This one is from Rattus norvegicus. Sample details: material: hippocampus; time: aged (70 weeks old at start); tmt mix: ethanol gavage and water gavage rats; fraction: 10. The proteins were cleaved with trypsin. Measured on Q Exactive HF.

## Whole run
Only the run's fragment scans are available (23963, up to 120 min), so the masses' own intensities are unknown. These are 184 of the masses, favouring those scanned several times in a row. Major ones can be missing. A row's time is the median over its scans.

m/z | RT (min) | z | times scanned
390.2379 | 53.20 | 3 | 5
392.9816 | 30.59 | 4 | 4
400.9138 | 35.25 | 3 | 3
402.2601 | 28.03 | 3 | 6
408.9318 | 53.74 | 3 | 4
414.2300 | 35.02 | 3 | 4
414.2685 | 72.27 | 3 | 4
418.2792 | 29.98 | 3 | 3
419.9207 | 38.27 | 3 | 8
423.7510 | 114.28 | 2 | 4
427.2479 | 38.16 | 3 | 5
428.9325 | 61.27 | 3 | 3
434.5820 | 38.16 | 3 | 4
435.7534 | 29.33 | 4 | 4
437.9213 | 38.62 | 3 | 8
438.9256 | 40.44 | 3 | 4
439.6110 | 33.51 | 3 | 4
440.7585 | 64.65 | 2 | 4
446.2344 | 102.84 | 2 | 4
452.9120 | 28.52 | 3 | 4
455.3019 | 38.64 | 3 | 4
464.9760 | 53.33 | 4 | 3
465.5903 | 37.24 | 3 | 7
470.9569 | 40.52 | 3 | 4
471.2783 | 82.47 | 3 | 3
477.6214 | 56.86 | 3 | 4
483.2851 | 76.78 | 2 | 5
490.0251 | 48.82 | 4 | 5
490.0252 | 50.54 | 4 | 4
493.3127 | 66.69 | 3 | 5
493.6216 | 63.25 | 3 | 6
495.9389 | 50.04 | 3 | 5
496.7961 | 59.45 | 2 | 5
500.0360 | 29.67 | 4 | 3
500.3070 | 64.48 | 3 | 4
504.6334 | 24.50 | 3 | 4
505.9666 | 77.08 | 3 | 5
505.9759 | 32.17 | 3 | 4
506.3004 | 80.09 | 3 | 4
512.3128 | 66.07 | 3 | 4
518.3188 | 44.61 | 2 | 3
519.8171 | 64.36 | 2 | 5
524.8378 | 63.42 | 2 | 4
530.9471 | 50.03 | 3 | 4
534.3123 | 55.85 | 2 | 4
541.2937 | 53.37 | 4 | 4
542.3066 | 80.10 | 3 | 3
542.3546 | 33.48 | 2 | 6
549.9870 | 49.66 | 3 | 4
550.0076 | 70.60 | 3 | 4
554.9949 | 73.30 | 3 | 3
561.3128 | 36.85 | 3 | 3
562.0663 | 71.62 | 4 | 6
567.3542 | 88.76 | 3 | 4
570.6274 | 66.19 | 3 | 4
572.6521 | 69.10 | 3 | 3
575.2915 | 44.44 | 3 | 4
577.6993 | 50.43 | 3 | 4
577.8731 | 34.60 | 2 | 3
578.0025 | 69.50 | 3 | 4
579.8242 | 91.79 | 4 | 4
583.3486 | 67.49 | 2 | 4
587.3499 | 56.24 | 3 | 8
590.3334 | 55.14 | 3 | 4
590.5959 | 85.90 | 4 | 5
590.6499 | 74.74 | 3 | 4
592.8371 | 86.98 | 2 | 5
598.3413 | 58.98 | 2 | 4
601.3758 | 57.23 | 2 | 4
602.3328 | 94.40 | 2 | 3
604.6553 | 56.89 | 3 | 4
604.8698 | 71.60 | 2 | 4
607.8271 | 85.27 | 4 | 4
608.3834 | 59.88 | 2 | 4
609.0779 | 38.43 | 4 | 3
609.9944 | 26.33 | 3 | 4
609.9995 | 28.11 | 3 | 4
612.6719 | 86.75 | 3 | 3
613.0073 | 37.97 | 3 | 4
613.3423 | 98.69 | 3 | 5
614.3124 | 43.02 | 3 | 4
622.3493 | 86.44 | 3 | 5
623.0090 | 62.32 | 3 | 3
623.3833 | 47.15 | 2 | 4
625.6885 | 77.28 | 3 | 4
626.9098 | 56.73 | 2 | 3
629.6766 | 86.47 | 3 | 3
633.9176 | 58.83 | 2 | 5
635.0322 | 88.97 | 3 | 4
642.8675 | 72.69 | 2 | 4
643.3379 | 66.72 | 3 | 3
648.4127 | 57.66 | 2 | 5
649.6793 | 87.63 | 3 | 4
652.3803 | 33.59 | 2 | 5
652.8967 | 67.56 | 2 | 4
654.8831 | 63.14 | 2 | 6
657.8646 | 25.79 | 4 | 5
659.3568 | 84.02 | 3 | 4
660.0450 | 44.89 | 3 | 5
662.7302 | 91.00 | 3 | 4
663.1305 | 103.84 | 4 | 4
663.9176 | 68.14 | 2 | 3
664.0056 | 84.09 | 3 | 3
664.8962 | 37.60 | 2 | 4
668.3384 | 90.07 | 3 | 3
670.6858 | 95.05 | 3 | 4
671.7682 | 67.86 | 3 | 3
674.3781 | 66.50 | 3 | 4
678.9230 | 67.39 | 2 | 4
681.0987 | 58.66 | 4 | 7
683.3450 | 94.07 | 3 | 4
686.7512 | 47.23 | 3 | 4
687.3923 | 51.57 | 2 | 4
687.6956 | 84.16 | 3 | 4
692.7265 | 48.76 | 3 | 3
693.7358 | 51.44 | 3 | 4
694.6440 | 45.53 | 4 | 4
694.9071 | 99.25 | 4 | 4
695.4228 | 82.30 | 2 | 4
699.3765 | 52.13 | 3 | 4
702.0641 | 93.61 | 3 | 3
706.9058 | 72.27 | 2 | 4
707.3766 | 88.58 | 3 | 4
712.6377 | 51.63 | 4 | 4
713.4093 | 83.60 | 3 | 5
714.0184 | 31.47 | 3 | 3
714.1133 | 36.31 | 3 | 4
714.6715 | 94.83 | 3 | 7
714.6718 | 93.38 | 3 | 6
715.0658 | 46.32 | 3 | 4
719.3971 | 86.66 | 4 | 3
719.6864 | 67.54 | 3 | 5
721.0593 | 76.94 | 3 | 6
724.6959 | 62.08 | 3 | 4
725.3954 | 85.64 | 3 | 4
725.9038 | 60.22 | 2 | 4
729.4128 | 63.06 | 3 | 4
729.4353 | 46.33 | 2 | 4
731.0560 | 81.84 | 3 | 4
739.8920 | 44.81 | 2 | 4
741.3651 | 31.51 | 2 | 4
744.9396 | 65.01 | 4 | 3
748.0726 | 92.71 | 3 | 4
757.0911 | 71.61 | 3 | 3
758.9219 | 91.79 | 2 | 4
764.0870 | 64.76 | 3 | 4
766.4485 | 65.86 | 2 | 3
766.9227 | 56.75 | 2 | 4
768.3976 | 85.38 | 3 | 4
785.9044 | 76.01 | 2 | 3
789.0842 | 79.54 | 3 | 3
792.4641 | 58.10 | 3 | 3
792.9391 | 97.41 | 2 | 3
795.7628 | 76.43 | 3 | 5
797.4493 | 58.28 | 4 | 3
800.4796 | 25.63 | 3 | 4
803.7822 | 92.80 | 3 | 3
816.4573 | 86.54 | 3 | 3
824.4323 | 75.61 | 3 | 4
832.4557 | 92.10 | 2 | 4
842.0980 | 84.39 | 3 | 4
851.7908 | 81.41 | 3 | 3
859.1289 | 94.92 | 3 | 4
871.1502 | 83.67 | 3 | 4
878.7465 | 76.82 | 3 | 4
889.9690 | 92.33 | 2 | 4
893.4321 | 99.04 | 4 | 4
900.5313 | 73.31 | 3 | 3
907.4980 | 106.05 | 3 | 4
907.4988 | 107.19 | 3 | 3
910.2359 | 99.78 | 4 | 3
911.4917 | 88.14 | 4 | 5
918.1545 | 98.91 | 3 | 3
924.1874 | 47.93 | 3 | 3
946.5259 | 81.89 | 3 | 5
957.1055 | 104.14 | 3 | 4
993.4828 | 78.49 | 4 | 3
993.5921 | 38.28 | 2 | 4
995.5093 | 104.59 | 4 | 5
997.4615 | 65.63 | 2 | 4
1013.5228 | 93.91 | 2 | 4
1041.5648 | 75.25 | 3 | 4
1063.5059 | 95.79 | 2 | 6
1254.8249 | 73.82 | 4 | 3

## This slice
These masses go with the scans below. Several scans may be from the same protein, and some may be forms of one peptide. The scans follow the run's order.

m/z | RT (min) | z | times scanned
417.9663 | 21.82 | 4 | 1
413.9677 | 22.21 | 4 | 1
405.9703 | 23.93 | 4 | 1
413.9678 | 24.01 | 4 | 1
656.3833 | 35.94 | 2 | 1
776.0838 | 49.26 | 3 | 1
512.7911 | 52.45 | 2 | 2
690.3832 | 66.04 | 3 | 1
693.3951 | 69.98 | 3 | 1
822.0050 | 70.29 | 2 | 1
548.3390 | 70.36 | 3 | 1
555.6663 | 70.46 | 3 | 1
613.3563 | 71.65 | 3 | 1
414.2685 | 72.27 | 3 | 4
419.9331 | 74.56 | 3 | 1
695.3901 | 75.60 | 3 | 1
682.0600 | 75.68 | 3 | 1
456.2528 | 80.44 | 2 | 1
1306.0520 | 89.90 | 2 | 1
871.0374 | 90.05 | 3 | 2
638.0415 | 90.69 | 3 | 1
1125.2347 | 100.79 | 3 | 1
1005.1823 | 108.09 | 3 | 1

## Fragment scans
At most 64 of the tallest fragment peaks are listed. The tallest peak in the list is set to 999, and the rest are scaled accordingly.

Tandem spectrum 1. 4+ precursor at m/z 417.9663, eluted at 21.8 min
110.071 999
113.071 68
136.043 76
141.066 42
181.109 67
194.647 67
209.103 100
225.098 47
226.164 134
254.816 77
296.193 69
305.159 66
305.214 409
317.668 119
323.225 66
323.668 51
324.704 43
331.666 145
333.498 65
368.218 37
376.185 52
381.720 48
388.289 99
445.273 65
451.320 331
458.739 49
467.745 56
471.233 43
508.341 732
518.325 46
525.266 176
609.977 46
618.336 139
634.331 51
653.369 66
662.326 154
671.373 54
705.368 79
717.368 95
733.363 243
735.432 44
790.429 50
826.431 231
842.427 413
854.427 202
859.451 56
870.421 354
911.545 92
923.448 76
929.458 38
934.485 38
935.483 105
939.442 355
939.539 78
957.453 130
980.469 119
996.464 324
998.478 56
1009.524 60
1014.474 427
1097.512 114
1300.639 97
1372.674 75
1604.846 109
Peak assignments: 110.071: Imm-H; 508.341: y2; 305.214: intact tag; 451.320: y1; 826.431: a5; 854.427: b5; 618.336: a3; 226.164: y1^2; 980.469: b7-H2O; 1097.512: b8-CH4SO; 717.368: b4; 923.448: b6-H2O; 653.369: b4-CH4SO; 333.498: b7^3; 445.273: b2-CH4SO; 467.745: y6-H2O^2; 998.478: b7; 671.373: y3; 323.668: b3^2; 790.429: b5-CH4SO; 471.233: b6^2; 934.485: b7-CH4SO
Putative peptide: (tmtpro)-M(ox)GHAHSGM(diox)GK(tmtpro)
Certainty: 0.80
Runners-up: (tmtpro)-MGH(ox)AHSGM(diox)GK(tmtpro), 0.10
Source protein: Synapsin-1 (Syn1, P09951)

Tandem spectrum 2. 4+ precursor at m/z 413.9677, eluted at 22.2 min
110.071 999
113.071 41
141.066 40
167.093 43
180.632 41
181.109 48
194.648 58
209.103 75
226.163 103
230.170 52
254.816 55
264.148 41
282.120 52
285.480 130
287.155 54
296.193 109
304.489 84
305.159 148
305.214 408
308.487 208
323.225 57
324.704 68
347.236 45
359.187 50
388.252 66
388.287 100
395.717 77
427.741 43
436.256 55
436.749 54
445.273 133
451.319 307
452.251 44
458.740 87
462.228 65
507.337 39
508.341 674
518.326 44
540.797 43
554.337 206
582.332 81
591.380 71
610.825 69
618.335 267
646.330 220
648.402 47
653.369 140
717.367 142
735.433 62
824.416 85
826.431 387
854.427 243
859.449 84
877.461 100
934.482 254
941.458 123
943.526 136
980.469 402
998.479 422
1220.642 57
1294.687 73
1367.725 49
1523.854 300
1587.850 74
Peak assignments: 110.071: Imm-H; 508.341: y2; 998.479: b7; 305.214: intact tag; 980.469: b7-H2O; 826.431: a5; 451.319: y1; 618.335: a3; 934.482: b7-CH4SO; 854.427: b5; 646.330: b3; 717.367: b4; 653.369: b4-CH4SO; 943.526: y7-CH4SO; 445.273: b2-CH4SO; 285.480: b5^3; 941.458: b6; 226.163: y1^2; 877.461: b6-CH4SO; 582.332: b3-CH4SO; 209.103: HA internal; 591.380: y3-CH4SO; 462.228: b6-H2O^2; 735.433: y5-CH4SO; 282.120: HSG internal; 359.187: b4^2; 181.109: HA-CO internal; 648.402: y4-CH4SO; 452.251: b1
Putative peptide: (tmtpro)-M(ox)GHAHSGM(ox)GK(tmtpro)
Certainty: 0.99
Source protein: Synapsin-1 (Syn1, P09951)

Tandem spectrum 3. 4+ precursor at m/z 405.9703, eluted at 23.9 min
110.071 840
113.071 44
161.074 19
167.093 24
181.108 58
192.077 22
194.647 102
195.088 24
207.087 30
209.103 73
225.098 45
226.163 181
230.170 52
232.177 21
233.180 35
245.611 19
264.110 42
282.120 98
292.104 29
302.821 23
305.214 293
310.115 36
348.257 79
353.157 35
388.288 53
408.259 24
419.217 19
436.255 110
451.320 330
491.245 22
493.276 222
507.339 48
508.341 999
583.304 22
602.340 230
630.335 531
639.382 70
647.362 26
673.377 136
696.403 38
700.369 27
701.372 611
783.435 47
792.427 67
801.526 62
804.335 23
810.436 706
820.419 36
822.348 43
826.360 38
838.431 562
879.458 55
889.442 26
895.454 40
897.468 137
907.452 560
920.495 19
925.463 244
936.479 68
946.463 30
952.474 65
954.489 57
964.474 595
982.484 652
Against scan 2, the neutral mass is about 31.99 Da lighter. Shared peaks include scan 2's y1, y1^2 and y2.
Peak assignments: 508.341: y2; 110.071: Imm-H; 810.436: a5; 982.484: b7; 701.372: b4; 964.474: b7-H2O; 838.431: b5; 907.452: b6-H2O; 630.335: b3; 451.320: y1; 305.214: intact tag; 925.463: b6; 602.340: a3; 493.276: b2; 226.163: y1^2; 897.468: a6; 673.377: a4; 436.255: b1; 282.120: HSG internal; 209.103: HA internal; 639.382: y3; 181.108: HA-CO internal; 954.489: a7; 783.435: y5; 225.098: HS internal; 264.110: HSG-H2O internal; 696.403: y4; 820.419: b5-H2O; 353.157: AHSG internal; 207.087: HS-H2O internal; 195.088: GH internal; 167.093: GH-CO internal; 408.259: a1; 920.495: y6
Putative peptide: (tmtpro)-MGHAHSGMGK(tmtpro)
Certainty: 0.99
Source protein: Synapsin-1 (Syn1, P09951)

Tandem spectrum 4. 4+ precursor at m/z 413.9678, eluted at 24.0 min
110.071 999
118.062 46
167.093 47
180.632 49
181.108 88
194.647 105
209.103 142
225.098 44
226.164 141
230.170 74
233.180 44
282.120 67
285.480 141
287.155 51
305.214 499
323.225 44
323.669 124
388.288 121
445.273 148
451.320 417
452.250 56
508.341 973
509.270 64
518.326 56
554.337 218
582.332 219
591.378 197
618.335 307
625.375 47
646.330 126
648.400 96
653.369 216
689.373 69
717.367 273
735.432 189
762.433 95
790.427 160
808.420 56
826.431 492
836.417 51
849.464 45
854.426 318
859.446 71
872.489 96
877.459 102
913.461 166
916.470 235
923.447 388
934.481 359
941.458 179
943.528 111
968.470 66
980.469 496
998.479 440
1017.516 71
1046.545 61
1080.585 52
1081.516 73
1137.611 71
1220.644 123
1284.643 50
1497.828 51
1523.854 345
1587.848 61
The same precursor as scan 2, but 2 min later. The peaks in common include scan 2's b4, b5, b5^3, b6, b7, y1, y1^2 and y2.
Peak assignments: 110.071: Imm-H; 508.341: y2; 305.214: intact tag; 980.469: b7-H2O; 826.431: a5; 998.479: b7; 451.320: y1; 923.447: b6-H2O; 934.481: b7-CH4SO; 854.426: b5; 618.335: a3; 717.367: b4; 582.332: b3-CH4SO; 653.369: b4-CH4SO; 591.378: y3-CH4SO; 735.432: y5-CH4SO; 941.458: b6; 913.461: a6; 790.427: b5-CH4SO; 445.273: b2-CH4SO; 209.103: HA internal; 285.480: b5^3; 226.164: y1^2; 646.330: b3; 323.669: b3^2; 943.528: y7-CH4SO; 877.459: b6-CH4SO; 648.400: y4-CH4SO; 872.489: y6-CH4SO; 181.108: HA-CO internal; 1081.516: b8-CH4SO; 1137.611: y9-CH4SO; 689.373: a4; 282.120: HSG internal; 509.270: b2; 452.250: b1; 1080.585: y8-CH4SO; 836.417: b5-H2O; 225.098: HS internal
Putative peptide: (tmtpro)-M(ox)GHAHSGM(ox)GK(tmtpro)
Certainty: 0.99
Source protein: Synapsin-1 (Syn1, P09951)

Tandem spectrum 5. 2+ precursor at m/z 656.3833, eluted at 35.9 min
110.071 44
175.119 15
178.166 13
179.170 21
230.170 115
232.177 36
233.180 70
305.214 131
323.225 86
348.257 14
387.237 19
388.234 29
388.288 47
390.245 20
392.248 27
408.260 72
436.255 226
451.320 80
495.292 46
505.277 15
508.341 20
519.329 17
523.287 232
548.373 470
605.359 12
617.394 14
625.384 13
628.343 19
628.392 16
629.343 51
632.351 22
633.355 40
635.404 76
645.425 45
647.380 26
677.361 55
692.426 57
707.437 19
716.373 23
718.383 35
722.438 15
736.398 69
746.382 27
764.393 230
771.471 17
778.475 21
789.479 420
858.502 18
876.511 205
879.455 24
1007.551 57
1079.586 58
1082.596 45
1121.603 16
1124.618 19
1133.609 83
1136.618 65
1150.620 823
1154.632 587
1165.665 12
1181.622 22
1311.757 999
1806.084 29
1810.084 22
Peak assignments: 1311.757: precursor; 548.373: y2; 789.479: y5; 523.287: b2; 764.393: b5; 436.255: b1; 876.511: y6; 305.214: intact tag; 451.320: y1; 635.404: y3; 408.260: a1; 736.398: a5; 692.426: y4; 677.361: b4; 495.292: a2; 746.382: b5-H2O; 647.380: precursor-H2O^2; 858.502: y6-H2O; 771.471: y5-H2O; 505.277: b2-H2O; 617.394: y3-H2O
Putative peptide: (tmtpro)-MSPGSPK(tmtpro)
Certainty: 0.99
Source protein: Protein kinase AMP-activated non-catalytic subunit gamma 2 (Prkag2, A0A140UHX4)

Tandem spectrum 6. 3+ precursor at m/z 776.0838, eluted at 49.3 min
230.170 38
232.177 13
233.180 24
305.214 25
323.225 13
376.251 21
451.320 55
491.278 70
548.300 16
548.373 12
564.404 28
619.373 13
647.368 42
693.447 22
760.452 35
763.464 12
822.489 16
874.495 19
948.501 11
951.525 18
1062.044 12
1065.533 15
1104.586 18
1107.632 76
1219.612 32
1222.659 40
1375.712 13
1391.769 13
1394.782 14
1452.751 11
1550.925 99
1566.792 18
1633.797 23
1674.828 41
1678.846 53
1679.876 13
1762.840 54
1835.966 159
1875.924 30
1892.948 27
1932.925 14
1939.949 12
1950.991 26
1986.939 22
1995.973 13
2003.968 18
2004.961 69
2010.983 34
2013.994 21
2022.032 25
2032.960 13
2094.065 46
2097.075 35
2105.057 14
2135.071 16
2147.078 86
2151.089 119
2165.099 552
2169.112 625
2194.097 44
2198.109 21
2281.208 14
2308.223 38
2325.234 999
Peak assignments: 1835.966: y13; 1107.632: y6; 491.278: b2; 451.320: y1; 1762.840: b13; 647.368: b4; 1222.659: y7; 760.452: b5; 1219.612: b9; 1875.924: b14; 564.404: y2; 1950.991: y14; 305.214: intact tag; 1633.797: b12; 693.447: y3; 376.251: b1; 874.495: b6; 1566.792: y10; 951.525: y5; 1104.586: b8; 822.489: y4; 548.300: b3; 1679.876: y11; 1375.712: b10; 619.373: a4; 1452.751: y9
Putative peptide: (tmtpro)-AN(deam)GVLNTEDREEEIK(tmtpro)
Certainty: 0.99
Source protein: ERC protein 2 (Erc2, Q8K3M6)

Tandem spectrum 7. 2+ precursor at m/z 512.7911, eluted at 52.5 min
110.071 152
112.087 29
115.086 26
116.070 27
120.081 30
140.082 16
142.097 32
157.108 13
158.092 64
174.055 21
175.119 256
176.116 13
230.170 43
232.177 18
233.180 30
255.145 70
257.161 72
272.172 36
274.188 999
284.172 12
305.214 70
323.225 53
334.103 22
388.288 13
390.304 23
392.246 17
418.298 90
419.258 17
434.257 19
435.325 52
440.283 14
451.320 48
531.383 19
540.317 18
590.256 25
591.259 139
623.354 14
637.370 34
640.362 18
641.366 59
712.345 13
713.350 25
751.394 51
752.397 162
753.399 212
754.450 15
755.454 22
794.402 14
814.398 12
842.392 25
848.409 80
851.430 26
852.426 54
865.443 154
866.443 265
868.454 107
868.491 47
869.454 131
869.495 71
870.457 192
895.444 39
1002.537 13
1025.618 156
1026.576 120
Peak assignments: none made
Putative peptide: unassigned

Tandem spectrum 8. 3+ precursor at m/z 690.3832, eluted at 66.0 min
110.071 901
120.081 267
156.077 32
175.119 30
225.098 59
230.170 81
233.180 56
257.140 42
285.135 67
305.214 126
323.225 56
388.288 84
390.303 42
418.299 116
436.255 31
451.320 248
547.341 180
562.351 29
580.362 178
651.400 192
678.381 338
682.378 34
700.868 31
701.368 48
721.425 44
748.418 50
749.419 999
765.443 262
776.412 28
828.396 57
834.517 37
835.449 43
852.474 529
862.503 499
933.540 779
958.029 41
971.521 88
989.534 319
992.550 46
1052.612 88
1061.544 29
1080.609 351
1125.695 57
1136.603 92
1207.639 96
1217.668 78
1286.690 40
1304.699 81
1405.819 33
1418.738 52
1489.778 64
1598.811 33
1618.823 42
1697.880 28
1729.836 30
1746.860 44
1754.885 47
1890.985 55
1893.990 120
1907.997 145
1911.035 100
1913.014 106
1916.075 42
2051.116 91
Peak assignments: 749.419: b4; 110.071: Imm-H; 933.540: b6; 852.474: y5; 862.503: b5; 1080.609: b7; 678.381: b3; 989.534: y6; 120.081: Imm-F; 765.443: y4; 451.320: y1; 651.400: y3; 547.341: b2; 580.362: y2; 305.214: intact tag; 418.299: b1; 1207.639: y8; 1136.603: y7; 971.521: y6-H2O; 1052.612: a7; 1304.699: b9; 1217.668: b8; 285.135: FH internal; 1489.778: b11; 225.098: HS internal; 1418.738: b10; 748.418: y4-NH3; 701.368: b10-NH3^2; 721.425: a4; 835.449: y5-NH3; 257.140: FH-CO internal; 390.303: a1; 1618.823: b12; 1286.690: b9-H2O; 700.868: b10-H2O^2; 562.351: y2-H2O
Putative peptide: (tmtpro)-LEMAIAFHSNAEK(tmtpro)
Certainty: 0.99
Source protein: SEC14 domain and spectrin repeat-containing protein 1 (Sestd1, B5DFL9)

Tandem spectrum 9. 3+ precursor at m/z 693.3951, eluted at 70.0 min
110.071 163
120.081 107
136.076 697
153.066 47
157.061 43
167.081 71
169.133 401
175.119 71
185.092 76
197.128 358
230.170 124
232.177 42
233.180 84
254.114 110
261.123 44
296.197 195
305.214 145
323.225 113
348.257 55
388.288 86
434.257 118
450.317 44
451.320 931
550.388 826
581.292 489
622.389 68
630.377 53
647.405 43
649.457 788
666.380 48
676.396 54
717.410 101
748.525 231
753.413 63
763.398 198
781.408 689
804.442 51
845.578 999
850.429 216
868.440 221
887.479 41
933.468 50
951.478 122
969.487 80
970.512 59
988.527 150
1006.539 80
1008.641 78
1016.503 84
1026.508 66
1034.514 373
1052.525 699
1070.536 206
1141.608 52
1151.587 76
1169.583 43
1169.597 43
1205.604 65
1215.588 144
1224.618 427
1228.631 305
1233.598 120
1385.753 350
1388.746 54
Peak assignments: 845.578: y5; 451.320: y1; 550.388: y2; 649.457: y3; 1052.525: b7-H2O; 136.076: Imm-Y; 781.408: b4; 581.292: b2; 169.133: PV-CO internal; 197.128: PV internal; 748.525: y4; 868.440: b5; 850.429: b5-H2O; 1070.536: b7; 763.398: b4-H2O; 296.197: PVV internal; 305.214: intact tag; 1215.588: b8-H2O; 951.478: b6-H2O; 1233.598: b8; 434.257: b1; 717.410: b4-CH4SO; 1006.539: b7-CH4SO; 969.487: b6; 1008.641: y6; 1205.604: a8; 753.413: a4; 630.377: b3-CH4SO; 804.442: b5-CH4SO; 666.380: a3; 261.123: YP internal; 1169.597: b8-CH4SO
Putative peptide: (tmtpro)-EM(ox)LSSTTYPVVVK(tmtpro)
Certainty: 0.99
Source protein: Synapsin-1 (Syn1, P09951)

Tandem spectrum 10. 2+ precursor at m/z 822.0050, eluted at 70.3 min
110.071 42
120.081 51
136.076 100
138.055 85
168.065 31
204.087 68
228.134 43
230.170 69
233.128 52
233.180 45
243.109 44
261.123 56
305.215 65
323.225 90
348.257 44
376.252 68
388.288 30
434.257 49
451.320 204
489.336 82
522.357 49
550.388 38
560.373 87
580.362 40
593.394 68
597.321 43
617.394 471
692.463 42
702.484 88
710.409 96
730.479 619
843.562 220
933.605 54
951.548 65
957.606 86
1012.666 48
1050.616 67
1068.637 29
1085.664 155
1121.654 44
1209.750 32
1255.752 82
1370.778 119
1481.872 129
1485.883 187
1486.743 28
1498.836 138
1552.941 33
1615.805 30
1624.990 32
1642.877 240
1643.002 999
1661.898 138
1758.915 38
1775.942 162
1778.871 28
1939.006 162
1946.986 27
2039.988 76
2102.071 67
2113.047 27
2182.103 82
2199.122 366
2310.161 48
Peak assignments: 1643.002: precursor; 451.320: y1; 136.076: Imm-Y; 710.409: b3; 593.394: y3; 1050.616: b6; 305.215: intact tag; 951.548: b5; 933.605: y6; 434.257: b1; 522.357: y2; 1121.654: b7; 597.321: b2; 692.463: y4; 1209.750: y8
Putative peptide: (tmtpro)-EYIIQVAAK(tmtpro)
Certainty: 0.90
Source protein: Ciliary neurotrophic factor receptor subunit alpha (Cntfr, Q08406)

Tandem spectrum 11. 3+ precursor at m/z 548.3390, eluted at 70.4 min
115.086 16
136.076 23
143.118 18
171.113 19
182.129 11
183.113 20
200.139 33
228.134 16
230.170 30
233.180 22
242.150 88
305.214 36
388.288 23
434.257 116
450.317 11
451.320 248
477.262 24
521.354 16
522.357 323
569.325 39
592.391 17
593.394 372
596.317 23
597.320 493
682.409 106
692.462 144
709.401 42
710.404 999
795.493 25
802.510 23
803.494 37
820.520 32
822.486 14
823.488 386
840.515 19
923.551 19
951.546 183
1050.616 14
The same neutral mass as scan 10, at another charge and at about the same time. Shared peaks include scan 10's b2, b3, b5, b6, y1, y2, y3 and y4.
Peak assignments: 710.404: b3; 597.320: b2; 823.488: b4; 593.394: y3; 522.357: y2; 451.320: y1; 951.546: b5; 692.462: y4; 434.257: b1; 682.409: a3; 242.150: IQ internal; 569.325: a2; 803.494: y5-NH3; 305.214: intact tag; 200.139: QV-CO internal; 820.520: y5; 795.493: a4; 136.076: Imm-Y; 171.113: VA internal; 923.551: a5; 143.118: VA-CO internal; 228.134: QV internal; 1050.616: b6
Putative peptide: (tmtpro)-EYIIQVAAK(tmtpro)
Certainty: 0.99
Source protein: Ciliary neurotrophic factor receptor subunit alpha (Cntfr, Q08406)

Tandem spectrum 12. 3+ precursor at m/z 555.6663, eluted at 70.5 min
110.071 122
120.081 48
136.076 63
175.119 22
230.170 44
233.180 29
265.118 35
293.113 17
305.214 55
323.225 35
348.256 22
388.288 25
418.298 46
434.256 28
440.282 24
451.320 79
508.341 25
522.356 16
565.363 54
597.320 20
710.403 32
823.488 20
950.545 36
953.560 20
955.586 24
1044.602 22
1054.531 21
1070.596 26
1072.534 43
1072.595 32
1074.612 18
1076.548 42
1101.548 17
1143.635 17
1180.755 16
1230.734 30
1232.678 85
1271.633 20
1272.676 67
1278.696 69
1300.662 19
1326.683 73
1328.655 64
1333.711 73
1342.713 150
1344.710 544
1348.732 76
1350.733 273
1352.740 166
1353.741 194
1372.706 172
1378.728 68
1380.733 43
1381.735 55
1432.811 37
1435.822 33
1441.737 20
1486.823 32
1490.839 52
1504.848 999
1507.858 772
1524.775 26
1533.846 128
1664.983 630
Peak assignments: none made
Putative peptide: unknown

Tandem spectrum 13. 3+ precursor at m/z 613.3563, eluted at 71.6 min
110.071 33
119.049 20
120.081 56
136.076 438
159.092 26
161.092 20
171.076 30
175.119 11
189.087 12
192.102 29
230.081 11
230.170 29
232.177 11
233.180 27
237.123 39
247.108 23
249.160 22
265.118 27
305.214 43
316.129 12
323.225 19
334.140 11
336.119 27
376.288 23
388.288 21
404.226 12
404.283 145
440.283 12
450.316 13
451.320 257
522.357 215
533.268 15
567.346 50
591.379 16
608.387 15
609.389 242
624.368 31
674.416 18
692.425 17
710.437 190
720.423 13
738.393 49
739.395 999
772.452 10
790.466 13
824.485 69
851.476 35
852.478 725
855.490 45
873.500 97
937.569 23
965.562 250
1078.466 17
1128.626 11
Peak assignments: 739.395: b4; 852.478: b5; 136.076: Imm-Y; 451.320: y1; 965.562: b6; 609.389: y3; 522.357: y2; 710.437: y4; 404.283: b1; 873.500: y5; 824.485: a5; 567.346: b2; 855.490: y5-H2O; 305.214: intact tag; 237.123: YT-CO internal; 624.368: b3; 171.076: TS-H2O internal; 336.119: YGD internal; 265.118: YT internal; 937.569: a6; 376.288: a1; 247.108: YT-H2O internal; 161.092: TS-CO internal; 692.425: y4-H2O; 591.379: y3-H2O; 189.087: TS internal; 1128.626: b7
Putative peptide: (tmtpro)-VYGDIIYTSAK(tmtpro)
Certainty: 0.99
Source protein: Succinate-semialdehyde dehydrogenase, mitochondrial (Aldh5a1, P51650)

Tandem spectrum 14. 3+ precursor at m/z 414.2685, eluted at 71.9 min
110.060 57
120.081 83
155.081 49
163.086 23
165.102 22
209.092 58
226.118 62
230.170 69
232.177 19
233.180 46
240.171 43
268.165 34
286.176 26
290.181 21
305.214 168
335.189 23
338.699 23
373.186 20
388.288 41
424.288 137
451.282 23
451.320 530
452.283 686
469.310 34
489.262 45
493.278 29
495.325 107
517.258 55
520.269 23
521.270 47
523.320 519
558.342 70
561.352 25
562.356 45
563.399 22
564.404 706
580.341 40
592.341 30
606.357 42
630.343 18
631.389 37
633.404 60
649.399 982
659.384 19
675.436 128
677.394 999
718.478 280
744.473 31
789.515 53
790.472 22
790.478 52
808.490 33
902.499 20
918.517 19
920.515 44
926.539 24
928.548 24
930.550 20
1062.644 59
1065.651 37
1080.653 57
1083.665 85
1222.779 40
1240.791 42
Peak assignments: none made
Putative peptide: none found

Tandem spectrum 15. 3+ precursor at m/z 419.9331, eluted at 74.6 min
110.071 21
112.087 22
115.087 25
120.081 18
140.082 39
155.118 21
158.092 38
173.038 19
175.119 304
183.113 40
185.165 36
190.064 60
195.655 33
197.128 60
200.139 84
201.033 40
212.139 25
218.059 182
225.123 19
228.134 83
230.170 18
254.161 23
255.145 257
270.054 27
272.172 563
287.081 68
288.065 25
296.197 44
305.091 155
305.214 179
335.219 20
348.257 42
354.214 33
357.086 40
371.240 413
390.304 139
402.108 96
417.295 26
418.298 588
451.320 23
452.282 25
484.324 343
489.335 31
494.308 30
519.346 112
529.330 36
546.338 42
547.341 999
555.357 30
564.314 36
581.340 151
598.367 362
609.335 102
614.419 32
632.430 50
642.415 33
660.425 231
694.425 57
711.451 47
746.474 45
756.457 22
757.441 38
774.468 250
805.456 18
Peak assignments: 547.341: b2; 418.298: b1; 272.172: y2; 371.240: y3; 598.367: y5; 484.324: y4; 175.119: y1; 255.145: y2-NH3; 774.468: b4; 660.425: b3; 305.214: intact tag; 581.340: y5-NH3; 390.304: a1; 519.346: a2; 200.139: LN-CO internal; 228.134: LN internal; 197.128: VP internal; 694.425: y6-NH3; 632.430: a3; 711.451: y6; 746.474: a4; 757.441: b4-NH3; 158.092: y1-NH3; 529.330: b2-H2O; 354.214: y3-NH3; 642.415: b3-H2O; 254.161: y2-H2O; 112.087: Imm-R-NH3; 756.457: b4-H2O
Putative peptide: (tmtpro)-LELNIVPR
Certainty: 0.99
Source protein: Phosphatidylinositol 4-kinase type 2-alpha (Pi4k2a, Q99M64)

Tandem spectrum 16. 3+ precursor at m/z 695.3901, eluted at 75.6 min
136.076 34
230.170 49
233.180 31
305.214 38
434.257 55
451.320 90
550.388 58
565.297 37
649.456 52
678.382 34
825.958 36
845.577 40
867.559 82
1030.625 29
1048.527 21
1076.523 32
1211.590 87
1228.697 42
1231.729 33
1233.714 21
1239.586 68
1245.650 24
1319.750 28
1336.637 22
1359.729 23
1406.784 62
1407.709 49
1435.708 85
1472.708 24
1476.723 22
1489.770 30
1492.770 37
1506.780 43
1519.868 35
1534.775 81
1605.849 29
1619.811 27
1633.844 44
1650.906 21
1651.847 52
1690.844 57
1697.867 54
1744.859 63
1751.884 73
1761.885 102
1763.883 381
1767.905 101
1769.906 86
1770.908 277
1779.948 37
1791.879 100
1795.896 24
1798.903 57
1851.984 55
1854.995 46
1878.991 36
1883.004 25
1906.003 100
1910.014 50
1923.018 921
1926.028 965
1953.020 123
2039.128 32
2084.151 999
Peak assignments: none made
Putative peptide: unidentified

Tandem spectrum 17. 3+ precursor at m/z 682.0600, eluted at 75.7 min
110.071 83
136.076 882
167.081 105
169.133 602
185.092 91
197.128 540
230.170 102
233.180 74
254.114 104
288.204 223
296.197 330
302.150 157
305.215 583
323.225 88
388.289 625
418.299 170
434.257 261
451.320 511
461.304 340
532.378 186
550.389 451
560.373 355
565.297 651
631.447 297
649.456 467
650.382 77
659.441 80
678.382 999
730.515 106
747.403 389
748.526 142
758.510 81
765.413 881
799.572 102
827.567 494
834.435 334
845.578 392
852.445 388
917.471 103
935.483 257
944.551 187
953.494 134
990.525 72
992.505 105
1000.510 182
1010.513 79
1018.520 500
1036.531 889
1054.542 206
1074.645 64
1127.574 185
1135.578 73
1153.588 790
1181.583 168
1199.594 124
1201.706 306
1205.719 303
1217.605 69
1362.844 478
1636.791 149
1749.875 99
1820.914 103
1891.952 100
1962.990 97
Peak assignments: none made
Putative peptide: unassigned

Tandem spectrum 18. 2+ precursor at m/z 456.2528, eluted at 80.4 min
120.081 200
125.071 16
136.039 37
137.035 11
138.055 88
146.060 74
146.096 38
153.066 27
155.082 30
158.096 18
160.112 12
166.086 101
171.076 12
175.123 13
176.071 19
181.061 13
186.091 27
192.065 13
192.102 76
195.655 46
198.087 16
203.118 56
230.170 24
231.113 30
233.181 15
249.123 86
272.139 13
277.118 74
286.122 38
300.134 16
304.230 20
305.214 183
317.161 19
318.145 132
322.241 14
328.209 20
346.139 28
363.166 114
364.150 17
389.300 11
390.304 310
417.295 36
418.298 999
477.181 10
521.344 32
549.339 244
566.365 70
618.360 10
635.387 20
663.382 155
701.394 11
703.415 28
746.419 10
Peak assignments: none made
Putative peptide: no peptide assigned

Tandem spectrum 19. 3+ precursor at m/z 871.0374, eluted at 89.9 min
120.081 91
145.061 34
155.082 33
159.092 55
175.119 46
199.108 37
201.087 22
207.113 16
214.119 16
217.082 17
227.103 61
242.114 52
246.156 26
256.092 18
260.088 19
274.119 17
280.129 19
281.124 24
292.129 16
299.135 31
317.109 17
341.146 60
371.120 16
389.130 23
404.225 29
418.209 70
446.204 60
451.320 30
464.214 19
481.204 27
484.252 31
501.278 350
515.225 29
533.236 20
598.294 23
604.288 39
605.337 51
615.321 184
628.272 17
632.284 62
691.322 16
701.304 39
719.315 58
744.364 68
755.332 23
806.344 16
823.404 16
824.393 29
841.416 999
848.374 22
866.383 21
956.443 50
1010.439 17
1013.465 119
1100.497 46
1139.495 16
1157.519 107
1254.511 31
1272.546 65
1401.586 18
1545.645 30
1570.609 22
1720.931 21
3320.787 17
Peak assignments: 841.416: y8; 501.278: y5; 615.321: y6; 1013.465: y10; 1157.519: y12; 120.081: Imm-F; 744.364: y7; 1272.546: y13; 632.284: PGSGFW internal; 227.103: PE internal; 446.204: PGSGF internal; 341.146: PEN internal; 159.092: Imm-W; 242.114: SPG internal; 956.443: y9; 1100.497: y11; 175.119: y1; 701.304: y14^2; 199.108: PE-CO internal; 145.061: GS internal; 155.082: PG internal; 299.135: PGSG internal; 484.252: y5-NH3; 1545.645: y16; 404.225: y4; 824.393: y8-NH3; 481.204: b6-H2O; 246.156: y2; 598.294: y6-NH3; 389.130: GSED internal; 201.087: b2; 260.088: DGS internal; 280.129: b3-H2O; 1401.586: y14; 217.082: SE internal; 317.109: DGSG internal; 628.272: b7-H2O; 274.119: WS internal; 823.404: y8-H2O; 292.129: SGF internal
Putative peptide: (ac)-ASPGSGFWSFGSEDGSGDPENPGTAR
Certainty: 0.99
Source protein: Glutamate decarboxylase 2 (Gad2, Q05683)

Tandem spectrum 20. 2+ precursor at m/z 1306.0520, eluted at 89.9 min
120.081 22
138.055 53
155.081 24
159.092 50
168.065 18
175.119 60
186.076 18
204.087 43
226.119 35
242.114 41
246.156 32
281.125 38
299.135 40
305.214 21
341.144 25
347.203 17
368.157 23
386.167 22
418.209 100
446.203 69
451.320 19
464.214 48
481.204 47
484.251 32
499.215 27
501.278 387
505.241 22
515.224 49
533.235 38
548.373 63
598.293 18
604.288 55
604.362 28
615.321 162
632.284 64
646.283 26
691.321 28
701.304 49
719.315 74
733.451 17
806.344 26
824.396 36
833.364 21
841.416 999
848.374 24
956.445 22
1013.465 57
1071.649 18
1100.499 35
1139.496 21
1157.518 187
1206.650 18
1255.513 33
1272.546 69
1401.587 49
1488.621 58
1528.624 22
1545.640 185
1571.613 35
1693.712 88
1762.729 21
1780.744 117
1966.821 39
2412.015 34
The same neutral mass as scan 19, in a different charge state and at about the same time. Shared peaks include scan 19's y9, y10, y11, y12, y13, y14, y14^2 and y16.
Peak assignments: 841.416: y8; 501.278: y5; 1157.518: y12; 1545.640: y16; 615.321: y6; 1272.546: y13; 446.203: PGSGF internal; 632.284: PGSGFW internal; 175.119: y1; 1488.621: y15; 1013.465: y10; 159.092: Imm-W; 701.304: y14^2; 1401.587: y14; 481.204: b6-H2O; 242.114: SPG internal; 299.135: PGSG internal; 824.396: y8-NH3; 1100.499: y11; 1255.513: y13-NH3; 484.251: y5-NH3; 246.156: y2; 499.215: b6; 646.283: b7; 341.144: PEN internal; 155.081: PG internal; 956.445: y9; 1528.624: y16-NH3; 120.081: Imm-F; 1762.729: y18-NH3; 598.293: y6-NH3; 347.203: y3
Putative peptide: (ac)-ASPGSGFWSFGSEDGSGDPENPGTAR
Certainty: 0.99
Source protein: Glutamate decarboxylase 2 (Gad2, Q05683)

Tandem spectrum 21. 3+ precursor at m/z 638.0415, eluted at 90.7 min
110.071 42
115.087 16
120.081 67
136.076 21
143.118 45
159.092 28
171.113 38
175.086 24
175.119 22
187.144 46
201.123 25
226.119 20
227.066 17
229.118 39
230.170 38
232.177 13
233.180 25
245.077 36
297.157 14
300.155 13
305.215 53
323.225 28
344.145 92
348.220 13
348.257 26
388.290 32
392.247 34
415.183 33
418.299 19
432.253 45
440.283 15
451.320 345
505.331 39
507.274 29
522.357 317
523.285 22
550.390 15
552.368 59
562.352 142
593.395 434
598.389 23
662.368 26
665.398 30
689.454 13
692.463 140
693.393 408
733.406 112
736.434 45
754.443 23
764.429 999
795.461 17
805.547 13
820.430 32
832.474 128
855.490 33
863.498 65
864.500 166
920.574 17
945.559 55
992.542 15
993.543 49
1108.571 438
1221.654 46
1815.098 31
Peak assignments: 764.429: b5; 593.395: y3; 693.393: b4; 451.320: y1; 522.357: y2; 562.352: b3; 692.463: y4; 344.145: VED internal; 863.498: b6; 305.215: intact tag; 143.118: LG-CO internal; 736.434: a5; 229.118: VE internal; 505.331: b2; 171.113: LG internal; 245.077: ED internal; 392.247: b1; 415.183: AVED internal; 665.398: a4; 201.123: VE-CO internal; 227.066: ED-H2O internal; 920.574: y6; 992.542: b7; 805.547: y5; 300.155: AVE internal
Putative peptide: (tmtpro)-SLGMAVEDLVAAK(tmtpro)
Certainty: 0.99
Source protein: Ketimine reductase mu-crystallin (Crym, Q9QYU4)

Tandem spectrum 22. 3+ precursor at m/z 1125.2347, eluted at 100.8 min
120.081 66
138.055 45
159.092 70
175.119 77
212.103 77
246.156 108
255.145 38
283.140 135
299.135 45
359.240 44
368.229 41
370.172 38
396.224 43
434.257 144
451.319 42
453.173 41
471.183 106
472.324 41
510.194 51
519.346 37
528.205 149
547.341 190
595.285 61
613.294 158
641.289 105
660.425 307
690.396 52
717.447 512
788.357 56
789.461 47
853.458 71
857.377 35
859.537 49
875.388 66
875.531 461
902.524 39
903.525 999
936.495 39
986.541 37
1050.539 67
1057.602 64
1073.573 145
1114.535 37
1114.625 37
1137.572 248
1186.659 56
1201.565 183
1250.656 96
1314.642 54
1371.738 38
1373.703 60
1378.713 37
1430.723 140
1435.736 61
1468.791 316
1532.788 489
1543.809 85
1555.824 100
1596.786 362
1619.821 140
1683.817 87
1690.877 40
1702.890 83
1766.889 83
Peak assignments: 903.525: b5; 717.447: b4; 1532.788: y15-CH4SO; 875.531: a5; 1596.786: y15; 660.425: b3; 1137.572: y10-CH4SO; 547.341: b2; 1201.565: y10; 434.257: b1; 1619.821: y16-CH4SO; 1430.723: b12; 283.140: PGGA internal; 246.156: y2; 471.183: PGGSGD internal; 1250.656: y11-CH4SO; 1683.817: y16; 1543.809: b13; 1766.889: y17-CH4SO; 175.119: y1; 212.103: PGG internal; 853.458: y7; 159.092: Imm-W; 1050.539: y9-CH4SO; 120.081: Imm-F; 1057.602: b7; 1435.736: y14-CH4SO; 1373.703: b11; 690.396: y6; 789.461: y7-CH4SO; 299.135: PGGS internal; 359.240: y3; 396.224: PGGAI internal; 472.324: y4; 1690.877: b14; 936.495: y8-CH4SO; 1114.625: b8; 1114.535: y9; 519.346: a2; 1378.713: y13-CH4SO
Putative peptide: (tmtpro)-EIIGWPGGSGDGIFSPGGAISNM(ox)YAM(ox)LIAR
Certainty: 0.99
Source protein: Glutamate decarboxylase 2 (Gad2, Q05683)

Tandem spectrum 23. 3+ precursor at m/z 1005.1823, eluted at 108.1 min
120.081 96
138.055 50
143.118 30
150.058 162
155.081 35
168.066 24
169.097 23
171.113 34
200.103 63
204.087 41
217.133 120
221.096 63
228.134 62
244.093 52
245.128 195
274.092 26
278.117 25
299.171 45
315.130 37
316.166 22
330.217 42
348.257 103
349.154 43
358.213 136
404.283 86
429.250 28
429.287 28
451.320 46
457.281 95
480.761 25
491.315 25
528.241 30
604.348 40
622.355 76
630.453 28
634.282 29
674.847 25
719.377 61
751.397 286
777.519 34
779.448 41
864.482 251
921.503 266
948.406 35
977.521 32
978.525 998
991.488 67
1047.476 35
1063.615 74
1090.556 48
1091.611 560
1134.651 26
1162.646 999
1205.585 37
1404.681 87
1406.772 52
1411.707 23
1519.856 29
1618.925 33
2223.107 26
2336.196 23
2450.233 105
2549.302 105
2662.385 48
Peak assignments: 1162.646: b9; 978.525: b7; 1091.611: b8; 751.397: b4; 921.503: b6; 864.482: b5; 245.128: PF internal; 150.058: y1; 358.213: PFI internal; 217.133: PF-CO internal; 2549.302: b22-NH3; 120.081: Imm-F; 457.281: PFIV internal; 404.283: b1; 622.355: b3; 1063.615: a8; 221.096: y2; 200.103: QA internal; 228.134: LGG internal; 719.377: PFIVFD internal; 1406.772: b11; 244.093: DQ internal; 299.171: QAV internal; 349.154: y4; 604.348: b3-H2O; 315.130: DQA internal; 171.113: LG internal; 1618.925: b13; 143.118: LG-CO internal; 1519.856: b12; 429.250: LAPF internal; 1134.651: a9; 491.315: b2; 278.117: y3; 169.097: AP internal; 316.166: APF internal
Putative peptide: (tmtpro)-VSMELGGLAPFIVFDSANVDQAVAGAM
Certainty: 0.99
Source protein: Succinate-semialdehyde dehydrogenase, mitochondrial (Aldh5a1, P51650)

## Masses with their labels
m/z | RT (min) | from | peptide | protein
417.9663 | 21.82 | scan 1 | (tmtpro)-M(ox)GHAHSGM(diox)GK(tmtpro) (site uncertain) | Syn1
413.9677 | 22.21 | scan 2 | (tmtpro)-M(ox)GHAHSGM(ox)GK(tmtpro) | Syn1
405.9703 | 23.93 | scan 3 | (tmtpro)-MGHAHSGMGK(tmtpro) | Syn1
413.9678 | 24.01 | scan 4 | (tmtpro)-M(ox)GHAHSGM(ox)GK(tmtpro) | Syn1
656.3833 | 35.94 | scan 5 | (tmtpro)-MSPGSPK(tmtpro) | Prkag2
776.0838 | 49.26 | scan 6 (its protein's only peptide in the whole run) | (tmtpro)-AN(deam)GVLNTEDREEEIK(tmtpro) | Erc2 (rests on one peptide)
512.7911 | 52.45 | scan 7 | unknown | -
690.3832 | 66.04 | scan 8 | (tmtpro)-LEMAIAFHSNAEK(tmtpro) | Sestd1
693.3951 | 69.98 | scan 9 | (tmtpro)-EM(ox)LSSTTYPVVVK(tmtpro) | Syn1
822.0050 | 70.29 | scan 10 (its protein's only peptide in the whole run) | (tmtpro)-EYIIQVAAK(tmtpro) | Cntfr (rests on one peptide)
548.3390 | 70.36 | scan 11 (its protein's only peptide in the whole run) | (tmtpro)-EYIIQVAAK(tmtpro) | Cntfr (rests on one peptide)
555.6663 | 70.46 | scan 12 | unknown | -
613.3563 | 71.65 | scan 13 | (tmtpro)-VYGDIIYTSAK(tmtpro) | Aldh5a1
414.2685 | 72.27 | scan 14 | unknown | -
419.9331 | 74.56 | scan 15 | (tmtpro)-LELNIVPR | Pi4k2a
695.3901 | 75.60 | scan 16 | unknown | -
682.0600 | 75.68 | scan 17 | unknown | -
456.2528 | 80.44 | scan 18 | unknown | -
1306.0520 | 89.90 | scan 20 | (ac)-ASPGSGFWSFGSEDGSGDPENPGTAR | Gad2
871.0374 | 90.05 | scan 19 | (ac)-ASPGSGFWSFGSEDGSGDPENPGTAR | Gad2
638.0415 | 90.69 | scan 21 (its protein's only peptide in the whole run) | (tmtpro)-SLGMAVEDLVAAK(tmtpro) | Crym (rests on one peptide)
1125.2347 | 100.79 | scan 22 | (tmtpro)-EIIGWPGGSGDGIFSPGGAISNM(ox)YAM(ox)LIAR | Gad2
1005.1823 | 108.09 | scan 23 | (tmtpro)-VSMELGGLAPFIVFDSANVDQAVAGAM | Aldh5a1

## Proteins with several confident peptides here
- Scans 1, 2, 3, 4 and 9: 2 peptides of Synapsin-1 (Syn1, P09951). These scans cover residues 257-279 of its 704 residues.
- Scans 13 and 23: 2 peptides of Succinate-semialdehyde dehydrogenase, mitochondrial (Aldh5a1, P51650). These scans cover residues 162-172 and 291-317 of its 523 residues.
- Scans 19, 20 and 22: 2 peptides of Glutamate decarboxylase 2 (Gad2, Q05683). These scans cover residues 2-27 and 226-255 of its 585 residues.